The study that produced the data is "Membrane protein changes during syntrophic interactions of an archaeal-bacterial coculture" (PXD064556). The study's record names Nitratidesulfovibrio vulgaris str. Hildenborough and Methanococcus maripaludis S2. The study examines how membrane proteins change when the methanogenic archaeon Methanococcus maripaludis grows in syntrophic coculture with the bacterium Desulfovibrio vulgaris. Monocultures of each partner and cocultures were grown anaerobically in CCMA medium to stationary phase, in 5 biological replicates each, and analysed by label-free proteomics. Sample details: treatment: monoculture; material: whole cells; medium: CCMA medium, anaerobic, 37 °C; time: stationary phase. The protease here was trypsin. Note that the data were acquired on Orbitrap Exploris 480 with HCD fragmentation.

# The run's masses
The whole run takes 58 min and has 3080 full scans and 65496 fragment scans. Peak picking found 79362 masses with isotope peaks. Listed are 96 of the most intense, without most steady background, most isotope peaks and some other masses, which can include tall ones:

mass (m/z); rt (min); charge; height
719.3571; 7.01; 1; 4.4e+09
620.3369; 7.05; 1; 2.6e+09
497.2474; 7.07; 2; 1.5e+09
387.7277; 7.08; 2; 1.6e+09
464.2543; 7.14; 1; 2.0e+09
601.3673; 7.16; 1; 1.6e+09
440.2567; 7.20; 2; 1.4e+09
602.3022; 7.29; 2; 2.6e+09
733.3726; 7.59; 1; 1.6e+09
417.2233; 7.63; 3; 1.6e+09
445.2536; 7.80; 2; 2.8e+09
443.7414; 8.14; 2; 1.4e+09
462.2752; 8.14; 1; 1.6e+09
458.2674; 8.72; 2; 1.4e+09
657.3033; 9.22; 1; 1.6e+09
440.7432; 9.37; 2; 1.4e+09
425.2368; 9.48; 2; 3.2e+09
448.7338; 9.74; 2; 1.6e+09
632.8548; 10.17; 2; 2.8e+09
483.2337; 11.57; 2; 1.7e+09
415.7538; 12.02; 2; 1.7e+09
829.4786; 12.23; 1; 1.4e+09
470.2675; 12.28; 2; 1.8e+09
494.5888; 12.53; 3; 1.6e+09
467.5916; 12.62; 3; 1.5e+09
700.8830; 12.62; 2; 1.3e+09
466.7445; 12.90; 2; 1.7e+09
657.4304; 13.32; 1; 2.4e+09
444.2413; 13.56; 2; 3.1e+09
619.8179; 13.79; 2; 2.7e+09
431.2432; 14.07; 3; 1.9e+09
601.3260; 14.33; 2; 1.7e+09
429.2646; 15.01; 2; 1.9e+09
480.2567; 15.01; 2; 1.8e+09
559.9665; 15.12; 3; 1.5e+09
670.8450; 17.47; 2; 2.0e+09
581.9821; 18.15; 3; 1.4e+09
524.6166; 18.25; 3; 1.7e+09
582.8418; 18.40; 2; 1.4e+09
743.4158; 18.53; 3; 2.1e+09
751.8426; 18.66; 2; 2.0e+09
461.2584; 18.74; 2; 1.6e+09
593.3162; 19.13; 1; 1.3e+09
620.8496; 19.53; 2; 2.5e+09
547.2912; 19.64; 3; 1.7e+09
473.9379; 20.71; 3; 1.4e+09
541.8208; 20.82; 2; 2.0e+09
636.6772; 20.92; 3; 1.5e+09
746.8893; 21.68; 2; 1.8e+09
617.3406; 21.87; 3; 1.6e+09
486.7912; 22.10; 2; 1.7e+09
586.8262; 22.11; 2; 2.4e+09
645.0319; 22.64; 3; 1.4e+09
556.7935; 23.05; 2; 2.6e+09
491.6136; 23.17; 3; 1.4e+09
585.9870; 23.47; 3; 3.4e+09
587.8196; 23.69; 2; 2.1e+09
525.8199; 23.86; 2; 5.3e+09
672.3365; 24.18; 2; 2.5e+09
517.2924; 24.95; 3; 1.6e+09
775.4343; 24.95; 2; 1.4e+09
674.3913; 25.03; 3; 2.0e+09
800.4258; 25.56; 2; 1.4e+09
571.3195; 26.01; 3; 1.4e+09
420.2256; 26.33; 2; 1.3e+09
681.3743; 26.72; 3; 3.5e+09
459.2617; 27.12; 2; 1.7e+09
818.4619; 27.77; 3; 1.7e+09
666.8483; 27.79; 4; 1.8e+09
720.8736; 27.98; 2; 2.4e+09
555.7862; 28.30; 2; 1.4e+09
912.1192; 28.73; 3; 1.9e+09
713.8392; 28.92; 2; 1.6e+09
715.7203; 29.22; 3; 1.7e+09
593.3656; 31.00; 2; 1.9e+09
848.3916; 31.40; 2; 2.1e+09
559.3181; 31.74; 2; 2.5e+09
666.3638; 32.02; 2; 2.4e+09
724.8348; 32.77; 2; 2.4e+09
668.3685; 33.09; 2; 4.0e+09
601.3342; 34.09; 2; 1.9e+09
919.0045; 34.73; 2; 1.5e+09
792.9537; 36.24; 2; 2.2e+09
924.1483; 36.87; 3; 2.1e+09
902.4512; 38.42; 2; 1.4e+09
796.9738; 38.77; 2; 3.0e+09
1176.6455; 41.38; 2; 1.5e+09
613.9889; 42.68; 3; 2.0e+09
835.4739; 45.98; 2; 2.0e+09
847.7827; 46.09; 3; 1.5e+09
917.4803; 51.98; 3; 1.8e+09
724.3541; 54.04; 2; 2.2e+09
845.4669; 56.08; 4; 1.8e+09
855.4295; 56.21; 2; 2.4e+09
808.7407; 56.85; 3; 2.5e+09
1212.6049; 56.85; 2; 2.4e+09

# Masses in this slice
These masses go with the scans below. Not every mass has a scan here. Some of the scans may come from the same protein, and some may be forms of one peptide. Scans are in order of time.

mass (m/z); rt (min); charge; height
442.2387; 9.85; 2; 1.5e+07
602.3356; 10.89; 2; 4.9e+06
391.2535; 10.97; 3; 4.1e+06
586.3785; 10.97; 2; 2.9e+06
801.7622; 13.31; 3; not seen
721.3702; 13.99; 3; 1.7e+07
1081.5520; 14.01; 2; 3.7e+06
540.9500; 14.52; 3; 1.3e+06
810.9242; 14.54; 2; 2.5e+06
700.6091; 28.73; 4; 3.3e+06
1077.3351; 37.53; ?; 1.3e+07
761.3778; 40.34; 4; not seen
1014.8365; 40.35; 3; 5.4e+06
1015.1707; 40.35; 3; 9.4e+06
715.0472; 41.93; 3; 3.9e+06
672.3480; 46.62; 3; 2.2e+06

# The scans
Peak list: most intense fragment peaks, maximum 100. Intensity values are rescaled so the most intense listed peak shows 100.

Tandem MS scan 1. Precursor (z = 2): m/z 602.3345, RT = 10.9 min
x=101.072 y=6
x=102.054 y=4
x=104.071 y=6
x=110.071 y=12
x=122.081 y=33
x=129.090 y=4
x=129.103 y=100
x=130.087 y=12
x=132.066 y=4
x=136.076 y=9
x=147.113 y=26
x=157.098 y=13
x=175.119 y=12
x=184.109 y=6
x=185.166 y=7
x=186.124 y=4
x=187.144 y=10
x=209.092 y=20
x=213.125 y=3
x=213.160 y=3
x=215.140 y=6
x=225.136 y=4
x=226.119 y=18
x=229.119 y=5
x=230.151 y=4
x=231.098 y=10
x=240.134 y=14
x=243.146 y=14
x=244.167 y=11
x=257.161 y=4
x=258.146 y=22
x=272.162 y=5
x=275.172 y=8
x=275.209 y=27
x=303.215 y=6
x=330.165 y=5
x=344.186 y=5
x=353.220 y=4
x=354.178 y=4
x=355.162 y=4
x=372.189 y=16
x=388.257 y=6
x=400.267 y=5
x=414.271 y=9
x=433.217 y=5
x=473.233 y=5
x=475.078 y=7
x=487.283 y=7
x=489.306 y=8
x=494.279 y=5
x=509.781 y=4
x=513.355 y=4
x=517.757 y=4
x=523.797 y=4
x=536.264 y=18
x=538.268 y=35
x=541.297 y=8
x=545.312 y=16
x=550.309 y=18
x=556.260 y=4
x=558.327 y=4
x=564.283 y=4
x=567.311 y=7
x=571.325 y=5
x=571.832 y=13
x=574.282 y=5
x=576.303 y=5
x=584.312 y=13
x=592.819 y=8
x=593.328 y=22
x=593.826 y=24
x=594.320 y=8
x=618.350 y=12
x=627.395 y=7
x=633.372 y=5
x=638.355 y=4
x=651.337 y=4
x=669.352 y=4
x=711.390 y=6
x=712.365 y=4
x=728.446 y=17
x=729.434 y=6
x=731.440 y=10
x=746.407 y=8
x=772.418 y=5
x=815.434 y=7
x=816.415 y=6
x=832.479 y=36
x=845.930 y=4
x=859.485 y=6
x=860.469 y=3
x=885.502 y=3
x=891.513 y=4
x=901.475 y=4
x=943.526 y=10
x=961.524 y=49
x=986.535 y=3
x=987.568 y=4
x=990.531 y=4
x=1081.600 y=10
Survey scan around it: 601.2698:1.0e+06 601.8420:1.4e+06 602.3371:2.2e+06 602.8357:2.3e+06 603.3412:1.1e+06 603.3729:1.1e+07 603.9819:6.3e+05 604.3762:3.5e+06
Potential peptides:
- NKETIETLQK (99%)
Source protein: Chromosome partition protein Smc (smc1, Q6LXF4)
Peak identities: 101.072 (Q immonium); 102.054 (E immonium); 129.103 (y1-H2O+); 130.087 (y1-NH3+); 147.113 (y1+); 225.136 (b2-H2O+); 226.119 (b2-NH3+); 243.146 (b2+); 257.161 (y2-H2O+); 258.146 (y2-NH3+); 275.172 (y2+); 354.178 (b3-H2O+); 355.162 (b3-NH3+); 372.189 (b3+); 388.257 (y3+); 473.233 (b4+); 489.306 (y4+); 545.312 (y9++); 593.328 (prec-H2O++); 593.826 (prec-NH3++); 618.350 (y5+); 731.440 (y6+); 816.415 (b7+); 832.479 (y7+); 961.524 (y8+)

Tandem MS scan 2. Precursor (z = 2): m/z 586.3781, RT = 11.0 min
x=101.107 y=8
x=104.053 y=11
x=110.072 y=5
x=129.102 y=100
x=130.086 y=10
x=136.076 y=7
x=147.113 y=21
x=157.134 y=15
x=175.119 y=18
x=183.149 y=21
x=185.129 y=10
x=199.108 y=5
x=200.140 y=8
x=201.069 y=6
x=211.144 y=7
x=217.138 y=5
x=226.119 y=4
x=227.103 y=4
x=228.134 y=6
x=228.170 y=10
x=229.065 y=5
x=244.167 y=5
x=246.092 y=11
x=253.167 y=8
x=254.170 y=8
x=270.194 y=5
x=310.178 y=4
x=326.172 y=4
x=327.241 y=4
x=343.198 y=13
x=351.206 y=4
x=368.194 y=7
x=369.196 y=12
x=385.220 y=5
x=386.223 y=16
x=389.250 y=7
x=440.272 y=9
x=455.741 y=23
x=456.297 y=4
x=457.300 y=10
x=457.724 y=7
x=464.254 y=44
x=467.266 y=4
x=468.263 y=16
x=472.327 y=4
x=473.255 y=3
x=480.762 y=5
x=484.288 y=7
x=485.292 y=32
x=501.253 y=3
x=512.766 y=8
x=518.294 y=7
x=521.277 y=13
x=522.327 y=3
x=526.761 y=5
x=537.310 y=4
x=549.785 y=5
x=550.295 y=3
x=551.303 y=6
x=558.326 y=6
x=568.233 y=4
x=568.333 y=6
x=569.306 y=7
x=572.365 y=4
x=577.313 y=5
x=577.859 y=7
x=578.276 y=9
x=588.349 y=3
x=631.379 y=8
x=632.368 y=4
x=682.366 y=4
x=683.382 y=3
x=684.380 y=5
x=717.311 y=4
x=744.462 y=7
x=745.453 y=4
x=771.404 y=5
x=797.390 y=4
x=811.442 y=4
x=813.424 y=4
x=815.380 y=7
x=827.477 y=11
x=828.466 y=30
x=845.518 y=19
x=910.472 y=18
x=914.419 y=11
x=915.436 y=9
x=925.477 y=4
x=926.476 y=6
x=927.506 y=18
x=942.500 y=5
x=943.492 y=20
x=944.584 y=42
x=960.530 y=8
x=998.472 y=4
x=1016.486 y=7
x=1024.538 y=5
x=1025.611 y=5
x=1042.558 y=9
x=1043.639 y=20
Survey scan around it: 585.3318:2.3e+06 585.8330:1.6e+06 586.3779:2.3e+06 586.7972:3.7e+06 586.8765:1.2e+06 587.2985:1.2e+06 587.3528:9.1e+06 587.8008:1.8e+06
Potential peptides:
- KVVTLLENKK (99%)
Source protein: Chromosome partition protein Smc (smc1, Q6LXF4)
Peak identities: 101.107 (a1+); 129.102 (y1-H2O+); 130.086 (y1-NH3+); 147.113 (y1+); 211.144 (b2-NH3+); 228.170 (b2+); 327.241 (b3+); 389.250 (y3+); 440.272 (b8-H2O++); 518.294 (y4+); 522.327 (y9++); 577.859 (prec-NH3++); 631.379 (y5+); 744.462 (y6+); 845.518 (y7+); 944.584 (y8+); 1043.639 (y9+)

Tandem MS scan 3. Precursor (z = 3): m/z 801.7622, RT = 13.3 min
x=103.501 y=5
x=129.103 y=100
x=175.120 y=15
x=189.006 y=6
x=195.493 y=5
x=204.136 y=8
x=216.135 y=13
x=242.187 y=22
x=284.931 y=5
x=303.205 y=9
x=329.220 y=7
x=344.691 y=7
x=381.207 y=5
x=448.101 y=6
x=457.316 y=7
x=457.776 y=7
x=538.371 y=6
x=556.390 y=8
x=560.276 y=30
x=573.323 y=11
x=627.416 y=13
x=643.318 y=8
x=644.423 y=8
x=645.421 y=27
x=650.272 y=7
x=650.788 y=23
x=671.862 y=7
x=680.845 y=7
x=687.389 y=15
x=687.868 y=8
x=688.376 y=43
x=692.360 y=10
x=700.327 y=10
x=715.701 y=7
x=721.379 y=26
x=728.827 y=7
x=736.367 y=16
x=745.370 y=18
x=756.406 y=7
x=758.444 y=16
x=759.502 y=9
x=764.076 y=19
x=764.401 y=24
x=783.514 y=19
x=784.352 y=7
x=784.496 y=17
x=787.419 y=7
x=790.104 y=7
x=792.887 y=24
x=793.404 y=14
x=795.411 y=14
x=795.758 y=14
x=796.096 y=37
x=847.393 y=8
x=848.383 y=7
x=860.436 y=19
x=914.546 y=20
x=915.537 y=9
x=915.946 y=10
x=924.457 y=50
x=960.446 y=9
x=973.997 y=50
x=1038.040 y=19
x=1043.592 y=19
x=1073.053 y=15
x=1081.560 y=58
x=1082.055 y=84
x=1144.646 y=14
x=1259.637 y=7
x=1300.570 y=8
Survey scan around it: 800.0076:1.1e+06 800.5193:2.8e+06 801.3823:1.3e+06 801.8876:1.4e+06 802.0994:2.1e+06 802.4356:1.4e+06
Potential peptides:
- LKSKVEESETQTEILKQQER (99%)
Source protein: Chromosome partition protein Smc (smc1, Q6LXF4)
Peak identities: 175.120 (y1+); 216.135 (internal-KS); 242.187 (b2+); 329.220 (b3+); 344.691 (y5++); 457.316 (b4+); 457.776 (y7++); 538.371 (b5-H2O+); 556.390 (b5+); 560.276 (y4+); 680.845 (b12++); 688.376 (y5+); 692.360 (y17+++); 736.367 (b13-H2O++); 745.370 (b13++); 764.076 (y19+++); 793.404 (b14-NH3++); 795.411 (y13++); 795.758 (prec-H2O+++); 796.096 (prec-NH3+++); 914.546 (y7+); 915.946 (y15-NH3++); 924.457 (y15++); 973.997 (y16++); 1038.040 (y17++); 1043.592 (y8+); 1073.053 (y18-NH3++); 1081.560 (y18++); 1082.055 (y18++ isotope); 1144.646 (y9+); 1259.637 (b11+)

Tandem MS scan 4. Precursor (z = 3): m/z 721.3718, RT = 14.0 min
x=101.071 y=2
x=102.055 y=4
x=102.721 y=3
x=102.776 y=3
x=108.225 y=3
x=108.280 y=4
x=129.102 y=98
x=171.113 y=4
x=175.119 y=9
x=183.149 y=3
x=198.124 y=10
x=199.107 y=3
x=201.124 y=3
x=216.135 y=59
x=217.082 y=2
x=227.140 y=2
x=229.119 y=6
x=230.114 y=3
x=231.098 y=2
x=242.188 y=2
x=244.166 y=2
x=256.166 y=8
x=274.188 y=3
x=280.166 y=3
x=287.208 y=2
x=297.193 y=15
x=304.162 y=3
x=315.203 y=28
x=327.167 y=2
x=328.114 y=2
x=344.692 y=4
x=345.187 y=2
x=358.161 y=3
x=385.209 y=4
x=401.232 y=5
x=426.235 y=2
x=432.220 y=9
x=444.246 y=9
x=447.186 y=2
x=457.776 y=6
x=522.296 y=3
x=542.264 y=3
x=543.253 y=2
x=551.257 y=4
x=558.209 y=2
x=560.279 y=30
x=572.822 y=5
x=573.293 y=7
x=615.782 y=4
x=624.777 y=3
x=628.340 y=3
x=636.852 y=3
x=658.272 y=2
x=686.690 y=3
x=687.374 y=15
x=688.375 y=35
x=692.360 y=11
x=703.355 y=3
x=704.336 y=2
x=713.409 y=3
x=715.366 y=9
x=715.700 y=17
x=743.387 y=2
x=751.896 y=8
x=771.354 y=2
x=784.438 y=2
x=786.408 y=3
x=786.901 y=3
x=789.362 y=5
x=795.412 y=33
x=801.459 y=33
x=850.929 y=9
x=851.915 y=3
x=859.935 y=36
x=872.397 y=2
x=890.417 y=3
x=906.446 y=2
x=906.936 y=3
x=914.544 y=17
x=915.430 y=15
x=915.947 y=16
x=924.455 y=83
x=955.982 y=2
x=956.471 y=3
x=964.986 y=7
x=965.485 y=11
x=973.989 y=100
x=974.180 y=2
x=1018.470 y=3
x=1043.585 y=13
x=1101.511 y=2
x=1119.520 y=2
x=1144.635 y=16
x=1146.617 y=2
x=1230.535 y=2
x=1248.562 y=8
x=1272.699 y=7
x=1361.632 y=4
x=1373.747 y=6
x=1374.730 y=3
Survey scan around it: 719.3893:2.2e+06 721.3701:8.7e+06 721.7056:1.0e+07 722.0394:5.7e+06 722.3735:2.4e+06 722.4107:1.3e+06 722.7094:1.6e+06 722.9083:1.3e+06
Against scan 3, this peptide measures about 241.17 Da lighter. The peaks in common include scan 3's y7+, y7++, y8+, y9+, y13++, y15++, y16++ and y17+++. Shifted by that mass: that scan's b11+ to 1018.470 (b9+ here).
Potential peptides:
- SKVEESETQTEILKQQER (99%)
Source protein: Chromosome partition protein Smc (smc1, Q6LXF4)
Peak identities: 101.071 (Q immonium); 102.055 (E immonium); 175.119 (y1+); 198.124 (b2-H2O+); 199.107 (b2-NH3+); 201.124 (internal-VE-CO); 216.135 (b2+); 217.082 (internal-ES); 229.119 (internal-VE); 230.114 (internal-TQ); 231.098 (internal-ET); 242.188 (internal-LK); 287.208 (a3+); 297.193 (b3-H2O+); 304.162 (y2+); 315.203 (b3+); 344.692 (y5++); 358.161 (internal-VEE); 401.232 (y6++); 426.235 (b4-H2O+); 432.220 (y3+); 444.246 (b4+); 457.776 (y7++); 522.296 (y8++); 542.264 (y4-H2O+); 543.253 (y4-NH3+); 551.257 (b10-H2O++); 560.279 (y4+); 572.822 (y9++); 573.293 (b5+); 615.782 (b11-H2O++); 628.340 (y10-NH3++); 636.852 (y10++); 687.374 (y11++); 688.375 (y5+); 692.360 (y17+++); 715.366 (prec-H2O+++); 715.700 (prec-NH3+++); 743.387 (y12-NH3++); 751.896 (y12++); 771.354 (b7-H2O+); 784.438 (y6-NH3+); 786.408 (y13-H2O++); 786.901 (y13-NH3++); 789.362 (b7+); 795.412 (y13++); 801.459 (y6+); 850.929 (y14-H2O++); 859.935 (y14++); 872.397 (b8-H2O+); 890.417 (b8+); 914.544 (y7+); 915.947 (y15-NH3++); 924.455 (y15++); 964.986 (y16-H2O++); 965.485 (y16-H2O++ isotope); 973.989 (y16++); 1018.470 (b9+); 1043.585 (y8+); 1101.511 (b10-H2O+); 1119.520 (b10+); 1144.635 (y9+); 1248.562 (b11+); 1272.699 (y10+); 1373.747 (y11+)

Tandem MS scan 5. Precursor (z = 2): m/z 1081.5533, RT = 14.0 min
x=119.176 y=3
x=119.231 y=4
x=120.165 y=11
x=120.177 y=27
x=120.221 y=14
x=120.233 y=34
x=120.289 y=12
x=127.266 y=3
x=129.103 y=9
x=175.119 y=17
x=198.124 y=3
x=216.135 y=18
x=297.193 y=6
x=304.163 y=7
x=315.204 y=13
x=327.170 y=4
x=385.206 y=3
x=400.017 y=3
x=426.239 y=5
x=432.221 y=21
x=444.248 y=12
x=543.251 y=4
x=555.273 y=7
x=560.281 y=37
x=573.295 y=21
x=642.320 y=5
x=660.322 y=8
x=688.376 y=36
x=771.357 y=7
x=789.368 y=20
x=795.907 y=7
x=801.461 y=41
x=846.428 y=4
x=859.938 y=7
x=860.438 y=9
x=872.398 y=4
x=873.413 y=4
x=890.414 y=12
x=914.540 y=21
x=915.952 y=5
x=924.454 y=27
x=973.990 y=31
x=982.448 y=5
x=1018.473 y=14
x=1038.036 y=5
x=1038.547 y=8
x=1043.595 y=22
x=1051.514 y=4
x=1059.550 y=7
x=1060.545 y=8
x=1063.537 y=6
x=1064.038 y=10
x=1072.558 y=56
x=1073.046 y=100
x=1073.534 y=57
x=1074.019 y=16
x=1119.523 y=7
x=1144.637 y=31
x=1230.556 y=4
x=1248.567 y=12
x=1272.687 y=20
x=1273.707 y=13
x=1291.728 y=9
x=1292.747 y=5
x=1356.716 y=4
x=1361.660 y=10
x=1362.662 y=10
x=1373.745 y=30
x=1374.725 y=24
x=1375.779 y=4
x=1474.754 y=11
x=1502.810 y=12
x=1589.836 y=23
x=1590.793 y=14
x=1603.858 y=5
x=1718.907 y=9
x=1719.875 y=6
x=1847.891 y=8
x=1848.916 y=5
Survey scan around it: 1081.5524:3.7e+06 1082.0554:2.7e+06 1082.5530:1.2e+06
Same neutral mass as scan 4, in a different charge state and at about the same time. Recurring here: scan 4's y7+, y8+, y9+, y10+, y11+, y14++, y15++ and y16++.
Potential peptides:
- SKVEESETQTEILKQQER (99%)
Source protein: Chromosome partition protein Smc (smc1, Q6LXF4)
Peak identities: 175.119 (y1+); 198.124 (b2-H2O+); 216.135 (b2+); 297.193 (b3-H2O+); 304.163 (y2+); 315.204 (b3+); 426.239 (b4-H2O+); 432.221 (y3+); 444.248 (b4+); 543.251 (y4-NH3+); 555.273 (b5-H2O+); 560.281 (y4+); 573.295 (b5+); 642.320 (b6-H2O+); 660.322 (b6+); 688.376 (y5+); 771.357 (b7-H2O+); 789.368 (b7+); 801.461 (y6+); 859.938 (y14++); 860.438 (y14++ isotope); 872.398 (b8-H2O+); 890.414 (b8+); 914.540 (y7+); 915.952 (y15-NH3++); 924.454 (y15++); 973.990 (y16++); 1018.473 (b9+); 1038.036 (y17++); 1038.547 (y17++ isotope); 1043.595 (y8+); 1072.558 (prec-H2O++); 1073.046 (prec-NH3++); 1119.523 (b10+); 1144.637 (y9+); 1230.556 (b11-H2O+); 1248.567 (b11+); 1272.687 (y10+); 1356.716 (y11-NH3+); 1361.660 (b12+); 1362.662 (b12+ isotope); 1373.745 (y11+); 1474.754 (b13+); 1589.836 (y13+); 1847.891 (y15+)

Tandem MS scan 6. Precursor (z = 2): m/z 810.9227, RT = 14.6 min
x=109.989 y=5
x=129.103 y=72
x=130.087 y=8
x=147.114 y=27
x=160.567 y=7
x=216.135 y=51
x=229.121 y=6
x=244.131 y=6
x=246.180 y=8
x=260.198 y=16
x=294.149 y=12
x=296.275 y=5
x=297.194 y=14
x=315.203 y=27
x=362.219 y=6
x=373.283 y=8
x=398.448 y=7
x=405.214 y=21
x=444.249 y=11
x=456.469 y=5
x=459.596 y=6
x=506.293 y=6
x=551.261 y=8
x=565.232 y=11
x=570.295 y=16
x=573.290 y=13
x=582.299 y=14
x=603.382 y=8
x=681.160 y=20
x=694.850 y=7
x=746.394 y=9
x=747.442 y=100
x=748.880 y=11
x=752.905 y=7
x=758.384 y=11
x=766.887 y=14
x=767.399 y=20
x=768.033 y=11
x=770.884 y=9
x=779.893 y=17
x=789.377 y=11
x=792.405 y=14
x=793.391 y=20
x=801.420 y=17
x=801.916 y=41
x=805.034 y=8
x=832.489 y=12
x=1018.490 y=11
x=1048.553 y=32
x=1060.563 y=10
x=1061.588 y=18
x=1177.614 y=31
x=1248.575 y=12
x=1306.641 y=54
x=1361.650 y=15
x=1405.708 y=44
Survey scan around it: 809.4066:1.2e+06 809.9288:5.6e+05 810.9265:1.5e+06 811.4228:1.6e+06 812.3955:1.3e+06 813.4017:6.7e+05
Compared with scan 5, this peptide measures about 541.26 Da lighter. The peaks in common include that scan's b2+, b3+, b4+, b5+, b7+, b11+ and b12+. Moved by the same mass: scan 5's y5+ to 147.114 (y1+ here), y6+ to 260.198 (y2+ here), y7+ to 373.283 (y3+ here), y9+ to 603.382 (y5+ here), y11+ to 832.489 (y7+ here).
Potential peptides:
- SKVEESETQTEILK (99%)
Source protein: Chromosome partition protein Smc (smc1, Q6LXF4)
Peak identities: 129.103 (y1-H2O+); 130.087 (y1-NH3+); 147.114 (y1+); 216.135 (b2+); 229.121 (internal-VE); 260.198 (y2+); 297.194 (b3-H2O+); 315.203 (b3+); 373.283 (y3+); 444.249 (b4+); 551.261 (b10-H2O++); 573.290 (b5+); 603.382 (y5+); 694.850 (y12-NH3++); 767.399 (y13++); 789.377 (b7+); 801.916 (prec-H2O++); 832.489 (y7+); 1048.553 (y9+); 1177.614 (y10+); 1248.575 (b11+); 1306.641 (y11+); 1361.650 (b12+); 1405.708 (y12+)

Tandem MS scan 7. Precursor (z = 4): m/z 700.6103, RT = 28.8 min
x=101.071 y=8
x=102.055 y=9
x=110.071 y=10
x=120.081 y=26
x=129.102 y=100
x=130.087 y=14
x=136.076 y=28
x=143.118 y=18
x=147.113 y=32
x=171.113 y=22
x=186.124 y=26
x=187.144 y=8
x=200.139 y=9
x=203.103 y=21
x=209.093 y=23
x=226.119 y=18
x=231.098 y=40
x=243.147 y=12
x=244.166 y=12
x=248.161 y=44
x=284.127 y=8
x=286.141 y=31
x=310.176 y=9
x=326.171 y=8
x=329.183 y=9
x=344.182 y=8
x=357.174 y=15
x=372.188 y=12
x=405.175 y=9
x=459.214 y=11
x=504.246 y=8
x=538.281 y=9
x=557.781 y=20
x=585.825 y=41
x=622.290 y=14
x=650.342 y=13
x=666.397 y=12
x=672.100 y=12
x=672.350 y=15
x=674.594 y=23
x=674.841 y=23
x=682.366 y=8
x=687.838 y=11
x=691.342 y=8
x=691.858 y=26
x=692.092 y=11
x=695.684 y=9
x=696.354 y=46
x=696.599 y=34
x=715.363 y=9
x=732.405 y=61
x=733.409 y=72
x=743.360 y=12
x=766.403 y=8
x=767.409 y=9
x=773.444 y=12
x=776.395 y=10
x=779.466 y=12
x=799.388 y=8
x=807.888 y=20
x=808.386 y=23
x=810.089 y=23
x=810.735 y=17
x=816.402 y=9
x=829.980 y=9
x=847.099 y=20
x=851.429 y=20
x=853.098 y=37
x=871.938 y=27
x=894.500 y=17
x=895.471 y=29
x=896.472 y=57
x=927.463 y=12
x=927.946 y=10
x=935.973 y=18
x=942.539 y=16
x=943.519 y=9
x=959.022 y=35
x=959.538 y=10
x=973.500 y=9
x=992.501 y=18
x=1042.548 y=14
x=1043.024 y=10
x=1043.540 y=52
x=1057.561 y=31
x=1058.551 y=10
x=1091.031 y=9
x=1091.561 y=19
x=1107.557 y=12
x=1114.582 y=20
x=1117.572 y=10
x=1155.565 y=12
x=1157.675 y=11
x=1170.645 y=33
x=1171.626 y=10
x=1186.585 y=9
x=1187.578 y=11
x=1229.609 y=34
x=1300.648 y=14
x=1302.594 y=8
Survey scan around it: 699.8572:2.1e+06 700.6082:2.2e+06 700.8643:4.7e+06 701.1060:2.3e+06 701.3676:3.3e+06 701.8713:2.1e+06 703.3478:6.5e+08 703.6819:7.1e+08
Relative to scan 1, the neutral mass is about 1595.76 Da heavier. Recurring here: that scan's b2+, b3+, b7+ and y1+.
Potential peptides:
- NKETIETLQKELEEIRSEHEDTK (99%)
Source protein: Chromosome partition protein Smc (smc1, Q6LXF4)
Peak identities: 101.071 (Q immonium); 102.055 (E immonium); 110.071 (H immonium); 129.102 (y1-H2O+); 130.087 (y1-NH3+); 147.113 (y1+); 226.119 (b2-NH3+); 243.147 (b2+); 248.161 (y2+); 326.171 (internal-ETI-H2O); 344.182 (internal-ETI); 372.188 (b3+); 557.781 (y9++); 622.290 (y10++); 672.100 (y22++++); 672.350 (y22++++ isotope); 695.684 (y17+++); 696.354 (prec-NH3++++); 696.599 (prec-NH3++++ isotope); 715.363 (b6+); 743.360 (y12++); 776.395 (y19+++); 799.388 (b7-NH3+); 807.888 (y13++); 808.386 (y13++ isotope); 810.089 (y20+++); 816.402 (b7+); 851.429 (b21+++); 853.098 (y21+++); 871.938 (y14++); 927.463 (y15-NH3++); 935.973 (y15++); 992.501 (y16++); 1043.024 (y17++); 1057.561 (b9+); 1107.557 (y18++); 1155.565 (y19-NH3++)

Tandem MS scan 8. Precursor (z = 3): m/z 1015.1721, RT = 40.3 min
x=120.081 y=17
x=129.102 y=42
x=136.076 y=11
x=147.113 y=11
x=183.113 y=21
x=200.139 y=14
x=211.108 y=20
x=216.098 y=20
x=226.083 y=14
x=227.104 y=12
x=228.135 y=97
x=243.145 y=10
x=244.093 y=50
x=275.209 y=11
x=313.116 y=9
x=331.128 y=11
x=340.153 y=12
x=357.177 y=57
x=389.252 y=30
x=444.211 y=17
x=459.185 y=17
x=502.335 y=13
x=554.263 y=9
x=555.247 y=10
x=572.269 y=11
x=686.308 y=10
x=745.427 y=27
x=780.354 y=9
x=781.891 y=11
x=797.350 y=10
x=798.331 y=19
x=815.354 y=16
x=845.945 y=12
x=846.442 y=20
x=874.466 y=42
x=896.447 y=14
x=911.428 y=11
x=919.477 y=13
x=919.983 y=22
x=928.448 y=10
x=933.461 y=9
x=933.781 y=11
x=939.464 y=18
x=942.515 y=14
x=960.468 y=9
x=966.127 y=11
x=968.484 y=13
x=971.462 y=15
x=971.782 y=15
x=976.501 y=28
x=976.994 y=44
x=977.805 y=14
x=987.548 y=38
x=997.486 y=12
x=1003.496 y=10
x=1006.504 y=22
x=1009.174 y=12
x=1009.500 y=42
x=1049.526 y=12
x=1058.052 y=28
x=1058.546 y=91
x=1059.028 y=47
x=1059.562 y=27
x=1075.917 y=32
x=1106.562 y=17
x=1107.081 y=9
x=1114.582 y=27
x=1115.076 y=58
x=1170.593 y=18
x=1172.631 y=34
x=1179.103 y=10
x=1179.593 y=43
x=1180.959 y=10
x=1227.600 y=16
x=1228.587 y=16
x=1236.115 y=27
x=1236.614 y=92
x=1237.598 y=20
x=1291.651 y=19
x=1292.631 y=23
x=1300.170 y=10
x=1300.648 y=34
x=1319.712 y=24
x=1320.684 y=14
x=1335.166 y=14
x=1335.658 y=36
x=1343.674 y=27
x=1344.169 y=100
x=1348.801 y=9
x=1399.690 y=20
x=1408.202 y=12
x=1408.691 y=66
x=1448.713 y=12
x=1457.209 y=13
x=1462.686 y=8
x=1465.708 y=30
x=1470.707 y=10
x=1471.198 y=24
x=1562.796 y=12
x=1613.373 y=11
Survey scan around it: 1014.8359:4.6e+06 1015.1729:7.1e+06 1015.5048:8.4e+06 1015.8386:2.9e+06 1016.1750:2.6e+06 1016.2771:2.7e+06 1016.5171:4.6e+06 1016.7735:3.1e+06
Potential peptides:
- INESQNELYN(+0.98)FKNEFNALENEINKK (55%)
- INESQNELYNFKNEFNALENEINKK isolated at M+1 (30%)
Deamidation and a 13C precursor both add about 1 Da.
Source protein: Chromosome partition protein Smc (smc1, Q6LXF4)
Peak identities, taking the likeliest candidate: 120.081 (F immonium); 129.102 (y1-H2O+); 136.076 (Y immonium); 147.113 (y1+); 200.139 (a2+); 211.108 (b2-NH3+); 216.098 (internal-SQ); 226.083 (internal-NE-H2O); 228.135 (b2+); 243.145 (internal-KN); 244.093 (internal-NE); 275.209 (y2+); 313.116 (internal-NES-H2O); 331.128 (internal-NES); 340.153 (b3-NH3+); 357.177 (b3+); 389.252 (y3+); 444.211 (b4+); 459.185 (internal-NESQ); 502.335 (y4+); 554.263 (b5-H2O+); 555.247 (b5-NH3+); 572.269 (b5+); 686.308 (b6+); 745.427 (y6+); 781.891 (y13++); 797.350 (b7-H2O+); 798.331 (b7-NH3+); 815.354 (b7+); 845.945 (y14++); 846.442 (y14++ isotope); 874.466 (y7+); 911.428 (b8-NH3+); 919.477 (y15++); 919.983 (y15++ isotope); 928.448 (b8+); 968.484 (y16-NH3++); 976.994 (y16++); 987.548 (y8+); 1009.174 (prec-H2O+++); 1009.500 (prec-NH3+++); 1049.526 (y17-H2O++); 1106.562 (y18-NH3++); 1115.076 (y18++); 1170.593 (y19-H2O++); 1172.631 (y10+); 1179.593 (y19++); 1227.600 (y20-H2O++); 1236.614 (y20++); 1291.651 (y21-H2O++); 1300.648 (y21++); 1319.712 (y11+); 1335.166 (y22-H2O++); 1335.658 (y22-NH3++); 1344.169 (y22++); 1399.690 (y23-H2O++); 1408.691 (y23++); 1457.209 (y24-NH3++); 1465.708 (y24++); 1562.796 (y13+)

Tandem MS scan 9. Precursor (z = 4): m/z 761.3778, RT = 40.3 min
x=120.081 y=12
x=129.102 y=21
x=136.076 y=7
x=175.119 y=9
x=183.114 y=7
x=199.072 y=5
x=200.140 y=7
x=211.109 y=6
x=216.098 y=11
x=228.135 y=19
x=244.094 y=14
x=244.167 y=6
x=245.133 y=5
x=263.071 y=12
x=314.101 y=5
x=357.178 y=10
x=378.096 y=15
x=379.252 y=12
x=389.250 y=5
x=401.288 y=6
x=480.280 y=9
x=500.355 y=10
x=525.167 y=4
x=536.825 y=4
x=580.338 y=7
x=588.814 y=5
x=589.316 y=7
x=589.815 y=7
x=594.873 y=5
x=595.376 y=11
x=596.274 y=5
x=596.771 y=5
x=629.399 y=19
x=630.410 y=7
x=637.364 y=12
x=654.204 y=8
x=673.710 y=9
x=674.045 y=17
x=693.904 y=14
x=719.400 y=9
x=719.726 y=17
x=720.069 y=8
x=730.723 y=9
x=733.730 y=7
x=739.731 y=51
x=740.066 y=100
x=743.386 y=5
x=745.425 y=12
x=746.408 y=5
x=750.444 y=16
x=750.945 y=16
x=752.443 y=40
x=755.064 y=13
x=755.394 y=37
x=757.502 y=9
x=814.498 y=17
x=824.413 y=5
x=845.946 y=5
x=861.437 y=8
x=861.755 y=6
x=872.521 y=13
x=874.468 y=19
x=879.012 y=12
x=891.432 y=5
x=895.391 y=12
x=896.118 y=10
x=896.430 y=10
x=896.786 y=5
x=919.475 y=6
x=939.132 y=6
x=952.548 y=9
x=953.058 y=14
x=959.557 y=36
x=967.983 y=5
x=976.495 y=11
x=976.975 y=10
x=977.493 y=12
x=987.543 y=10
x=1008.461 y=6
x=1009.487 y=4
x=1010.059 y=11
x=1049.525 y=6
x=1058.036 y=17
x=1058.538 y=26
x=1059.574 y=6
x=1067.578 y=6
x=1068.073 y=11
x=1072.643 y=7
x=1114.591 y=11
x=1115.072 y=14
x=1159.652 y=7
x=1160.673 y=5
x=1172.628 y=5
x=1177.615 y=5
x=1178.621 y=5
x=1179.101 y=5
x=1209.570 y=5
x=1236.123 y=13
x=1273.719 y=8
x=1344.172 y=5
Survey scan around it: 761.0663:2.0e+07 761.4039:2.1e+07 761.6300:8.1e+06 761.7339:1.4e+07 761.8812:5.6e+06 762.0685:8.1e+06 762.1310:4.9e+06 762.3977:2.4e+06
Potential peptides:
- INESQNELYNFKNEFNALENEINKK (99%)
Source protein: Chromosome partition protein Smc (smc1, Q6LXF4)
Peak identities: 120.081 (F immonium); 129.102 (y1-H2O+); 136.076 (Y immonium); 200.140 (a2+); 211.109 (b2-NH3+); 228.135 (b2+); 357.178 (b3+); 389.250 (y3+); 743.386 (y18+++); 745.425 (y6+); 824.413 (y20+++); 845.946 (y14++); 874.468 (y7+); 896.118 (y22+++); 919.475 (y15++); 939.132 (y23+++); 967.983 (y16-NH3++); 976.495 (y16++); 987.543 (y8+); 1049.525 (y17-NH3++); 1058.036 (y17++); 1058.538 (y17++ isotope); 1114.591 (y18++); 1172.628 (y10+); 1179.101 (y19++); 1236.123 (y20++)
Probably mixed in: M(+15.99)DDFEKIINSLSDKEVILR, 3+, precursor 761.07. Ions: 175.119 (y1+); 263.071 (b2+); 378.096 (b3+); 401.288 (y3+); 500.355 (y4+); 525.167 (b4+); 629.399 (y5+); 757.502 (y6+); 872.521 (y7+); 895.391 (b7+); 959.557 (y8+); 1072.643 (y9+); 1273.719 (y11+)

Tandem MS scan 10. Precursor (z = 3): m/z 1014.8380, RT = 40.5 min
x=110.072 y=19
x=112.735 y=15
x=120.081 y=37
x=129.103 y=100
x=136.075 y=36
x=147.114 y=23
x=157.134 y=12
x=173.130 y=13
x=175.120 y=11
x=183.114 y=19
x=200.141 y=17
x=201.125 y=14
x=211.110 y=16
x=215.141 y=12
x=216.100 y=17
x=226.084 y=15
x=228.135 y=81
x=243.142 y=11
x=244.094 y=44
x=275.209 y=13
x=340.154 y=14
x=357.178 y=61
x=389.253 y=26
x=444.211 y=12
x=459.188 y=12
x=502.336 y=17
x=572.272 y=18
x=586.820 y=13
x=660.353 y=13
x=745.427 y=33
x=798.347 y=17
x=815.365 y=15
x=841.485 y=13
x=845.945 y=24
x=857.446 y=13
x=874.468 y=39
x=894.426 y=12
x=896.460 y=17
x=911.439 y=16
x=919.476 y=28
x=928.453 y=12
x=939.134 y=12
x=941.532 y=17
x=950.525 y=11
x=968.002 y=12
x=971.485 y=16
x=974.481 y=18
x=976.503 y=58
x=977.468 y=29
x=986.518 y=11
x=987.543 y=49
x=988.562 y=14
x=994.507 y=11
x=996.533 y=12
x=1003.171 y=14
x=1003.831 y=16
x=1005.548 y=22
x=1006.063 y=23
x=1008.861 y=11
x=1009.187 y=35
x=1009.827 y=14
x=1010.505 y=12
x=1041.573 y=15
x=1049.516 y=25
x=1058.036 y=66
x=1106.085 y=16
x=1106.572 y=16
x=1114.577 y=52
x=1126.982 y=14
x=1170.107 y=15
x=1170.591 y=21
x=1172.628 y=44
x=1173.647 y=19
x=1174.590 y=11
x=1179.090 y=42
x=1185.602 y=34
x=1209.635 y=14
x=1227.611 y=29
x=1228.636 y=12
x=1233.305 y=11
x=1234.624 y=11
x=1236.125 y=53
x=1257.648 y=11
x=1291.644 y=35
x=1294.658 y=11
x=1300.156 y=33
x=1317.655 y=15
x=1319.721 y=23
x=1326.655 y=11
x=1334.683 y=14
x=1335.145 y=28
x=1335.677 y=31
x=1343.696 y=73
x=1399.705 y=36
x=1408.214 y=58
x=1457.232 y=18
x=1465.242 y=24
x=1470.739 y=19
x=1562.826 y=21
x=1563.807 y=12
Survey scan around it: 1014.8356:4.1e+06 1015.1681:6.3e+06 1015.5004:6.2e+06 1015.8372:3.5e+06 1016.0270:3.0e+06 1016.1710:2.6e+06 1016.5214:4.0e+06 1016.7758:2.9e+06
Same neutral mass as scan 9, in a different charge state and at about the same time. The peaks in common include scan 9's y14++, y15++, y16++, y17++, y18++, y19++, y20++ and y23+++.
Potential peptides:
- INESQNELYNFKNEFNALENEINKK (99%)
Source protein: Chromosome partition protein Smc (smc1, Q6LXF4)
Peak identities: 120.081 (F immonium); 129.103 (y1-H2O+); 136.075 (Y immonium); 147.114 (y1+); 200.141 (a2+); 211.110 (b2-NH3+); 216.100 (internal-SQ); 226.084 (internal-NE-H2O); 228.135 (b2+); 244.094 (internal-NE); 275.209 (y2+); 340.154 (b3-NH3+); 357.178 (b3+); 389.253 (y3+); 444.211 (b4+); 459.188 (internal-NESQ); 502.336 (y4+); 572.272 (b5+); 586.820 (y10++); 660.353 (y11++); 745.427 (y6+); 815.365 (b7+); 845.945 (y14++); 857.446 (y7-NH3+); 874.468 (y7+); 919.476 (y15++); 928.453 (b8+); 939.134 (y23+++); 968.002 (y16-NH3++); 976.503 (y16++); 987.543 (y8+); 1041.573 (y9-NH3+); 1049.516 (y17-NH3++); 1058.036 (y17++); 1106.085 (y18-NH3++); 1114.577 (y18++); 1170.107 (y19-H2O++); 1170.591 (y19-NH3++); 1172.628 (y10+); 1179.090 (y19++); 1227.611 (y20-NH3++); 1236.125 (y20++); 1291.644 (y21-NH3++); 1300.156 (y21++); 1319.721 (y11+); 1334.683 (y22-H2O++); 1335.145 (y22-NH3++); 1408.214 (y23++)

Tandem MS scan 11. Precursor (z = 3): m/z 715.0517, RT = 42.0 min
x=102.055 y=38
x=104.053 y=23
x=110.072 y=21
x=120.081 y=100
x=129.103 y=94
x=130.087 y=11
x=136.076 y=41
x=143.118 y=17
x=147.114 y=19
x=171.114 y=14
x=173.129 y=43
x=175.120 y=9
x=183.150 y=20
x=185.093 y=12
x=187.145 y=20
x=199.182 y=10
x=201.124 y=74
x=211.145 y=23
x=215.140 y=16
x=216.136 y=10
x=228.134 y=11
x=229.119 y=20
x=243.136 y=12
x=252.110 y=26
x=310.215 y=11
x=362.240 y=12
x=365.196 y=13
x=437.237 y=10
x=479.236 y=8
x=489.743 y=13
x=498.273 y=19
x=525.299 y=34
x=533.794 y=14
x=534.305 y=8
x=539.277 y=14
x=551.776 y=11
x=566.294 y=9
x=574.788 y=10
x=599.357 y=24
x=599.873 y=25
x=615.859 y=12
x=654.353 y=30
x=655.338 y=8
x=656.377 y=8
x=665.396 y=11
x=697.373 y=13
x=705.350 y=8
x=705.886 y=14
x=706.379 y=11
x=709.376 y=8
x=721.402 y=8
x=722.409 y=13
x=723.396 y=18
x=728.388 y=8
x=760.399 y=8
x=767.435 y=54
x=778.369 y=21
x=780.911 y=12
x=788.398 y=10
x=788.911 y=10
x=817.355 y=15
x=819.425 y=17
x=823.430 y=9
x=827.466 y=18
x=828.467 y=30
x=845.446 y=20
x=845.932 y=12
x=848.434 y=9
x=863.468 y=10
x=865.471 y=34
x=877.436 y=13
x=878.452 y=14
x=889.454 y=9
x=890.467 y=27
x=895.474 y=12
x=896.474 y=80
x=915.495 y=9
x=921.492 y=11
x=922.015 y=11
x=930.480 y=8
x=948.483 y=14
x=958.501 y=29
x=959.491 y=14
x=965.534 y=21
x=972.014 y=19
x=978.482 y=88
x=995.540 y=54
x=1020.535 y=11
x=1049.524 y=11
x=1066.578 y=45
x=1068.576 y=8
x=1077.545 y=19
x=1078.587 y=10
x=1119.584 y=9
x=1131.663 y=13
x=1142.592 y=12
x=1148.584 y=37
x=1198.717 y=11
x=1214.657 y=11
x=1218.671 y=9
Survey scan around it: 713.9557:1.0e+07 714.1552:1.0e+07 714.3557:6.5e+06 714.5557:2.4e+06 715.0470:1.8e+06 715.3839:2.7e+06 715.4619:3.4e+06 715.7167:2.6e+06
Potential peptides:
- SLYKELEDVAVELEYSKK (90%)
Source protein: Chromosome partition protein Smc (smc1, Q6LXF4)
Peak identities: 102.055 (E immonium); 129.103 (y1-H2O+); 130.087 (y1-NH3+); 136.076 (Y immonium); 143.118 (internal-VA-CO); 147.114 (y1+); 171.114 (internal-VA); 173.129 (a2+); 201.124 (b2+); 215.140 (internal-EL-CO); 216.136 (internal-SK); 229.119 (internal-VE); 243.136 (internal-EL); 362.240 (y3+); 489.743 (b8++); 498.273 (y8++); 525.299 (y4+); 533.794 (y9++); 539.277 (b9++); 574.788 (b10++); 654.353 (y5+); 709.376 (prec-NH3+++); 767.435 (y6+); 845.446 (b7-H2O+); 878.452 (y7-H2O+); 890.467 (y15++); 896.474 (y7+); 972.014 (y16++); 978.482 (b8+); 995.540 (y8+); 1066.578 (y9+); 1077.545 (b9+); 1148.584 (b10+)

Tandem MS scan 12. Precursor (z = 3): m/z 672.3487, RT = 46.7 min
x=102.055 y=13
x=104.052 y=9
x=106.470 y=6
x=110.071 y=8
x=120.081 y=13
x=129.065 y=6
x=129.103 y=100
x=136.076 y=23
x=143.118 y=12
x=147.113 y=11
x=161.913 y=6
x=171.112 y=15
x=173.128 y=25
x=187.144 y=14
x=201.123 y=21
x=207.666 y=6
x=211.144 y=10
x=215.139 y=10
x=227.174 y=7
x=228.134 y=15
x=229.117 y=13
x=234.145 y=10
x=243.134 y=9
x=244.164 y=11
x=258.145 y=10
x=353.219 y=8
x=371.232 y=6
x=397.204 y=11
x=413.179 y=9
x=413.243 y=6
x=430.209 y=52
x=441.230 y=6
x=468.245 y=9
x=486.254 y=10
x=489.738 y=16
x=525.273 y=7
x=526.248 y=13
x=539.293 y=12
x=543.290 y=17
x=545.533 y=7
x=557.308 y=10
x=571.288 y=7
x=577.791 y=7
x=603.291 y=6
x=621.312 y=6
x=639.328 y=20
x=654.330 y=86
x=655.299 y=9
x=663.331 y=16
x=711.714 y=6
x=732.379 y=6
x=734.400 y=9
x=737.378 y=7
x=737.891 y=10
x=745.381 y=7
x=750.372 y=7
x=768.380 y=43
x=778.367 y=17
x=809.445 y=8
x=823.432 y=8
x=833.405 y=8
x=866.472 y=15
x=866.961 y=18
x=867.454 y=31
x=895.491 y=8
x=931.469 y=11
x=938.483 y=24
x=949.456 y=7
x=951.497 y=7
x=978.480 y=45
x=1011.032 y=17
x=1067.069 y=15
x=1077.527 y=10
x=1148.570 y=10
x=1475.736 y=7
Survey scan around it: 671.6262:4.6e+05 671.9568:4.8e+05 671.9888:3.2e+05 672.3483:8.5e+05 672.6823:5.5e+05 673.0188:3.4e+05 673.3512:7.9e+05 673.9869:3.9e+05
Relative to scan 11, the neutral mass is about 128.11 Da lighter. The peaks in common include scan 11's b2+, b8+, b8++, b9+, b10+ and y1+. Moved by the same mass: that scan's y5+ to 526.248 (y4+ here), y6+ to 639.328 (y5+ here), y7+ to 768.380 (y6+ here), y9+ to 938.483 (y8+ here).
Potential peptides:
- SLYKELEDVAVELEYSK (99%)
Source protein: Chromosome partition protein Smc (smc1, Q6LXF4)
Peak identities: 102.055 (E immonium); 129.103 (y1-H2O+); 136.076 (Y immonium); 147.113 (y1+); 173.128 (a2+); 201.123 (b2+); 234.145 (y2+); 397.204 (y3+); 489.738 (b8++); 526.248 (y4+); 621.312 (b5+); 639.328 (y5+); 734.400 (b6+); 745.381 (b13++); 750.372 (y6-H2O+); 768.380 (y6+); 867.454 (y7+); 938.483 (y8+); 978.480 (b8+); 1077.527 (b9+); 1148.570 (b10+)

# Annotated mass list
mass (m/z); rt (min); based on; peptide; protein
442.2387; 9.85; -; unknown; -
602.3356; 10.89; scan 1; NKETIETLQK; smc1
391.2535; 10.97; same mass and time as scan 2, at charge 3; KVVTLLENKK; smc1
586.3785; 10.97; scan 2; KVVTLLENKK; smc1
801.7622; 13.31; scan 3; LKSKVEESETQTEILKQQER; smc1
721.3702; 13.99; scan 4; SKVEESETQTEILKQQER; smc1
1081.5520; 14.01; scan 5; SKVEESETQTEILKQQER; smc1
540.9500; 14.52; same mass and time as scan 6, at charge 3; SKVEESETQTEILK; smc1
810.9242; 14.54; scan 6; SKVEESETQTEILK; smc1
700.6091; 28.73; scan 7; NKETIETLQKELEEIRSEHEDTK; smc1
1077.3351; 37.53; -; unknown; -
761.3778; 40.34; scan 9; INESQNELYNFKNEFNALENEINKK; smc1
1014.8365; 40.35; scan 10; INESQNELYNFKNEFNALENEINKK; smc1
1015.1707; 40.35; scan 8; INESQNELYN(+0.98)FKNEFNALENEINKK (uncertain); smc1
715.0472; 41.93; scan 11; SLYKELEDVAVELEYSKK; smc1
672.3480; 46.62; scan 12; SLYKELEDVAVELEYSK; smc1

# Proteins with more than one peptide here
- Scans 1, 2, 3, 4, 5, 6, 7, 8, 9, 10, 11 and 12: 9 peptides of Chromosome partition protein Smc (smc1, Q6LXF4). These scans cover residues 389-408, 414-438 and 445-495 of its 1189 residues.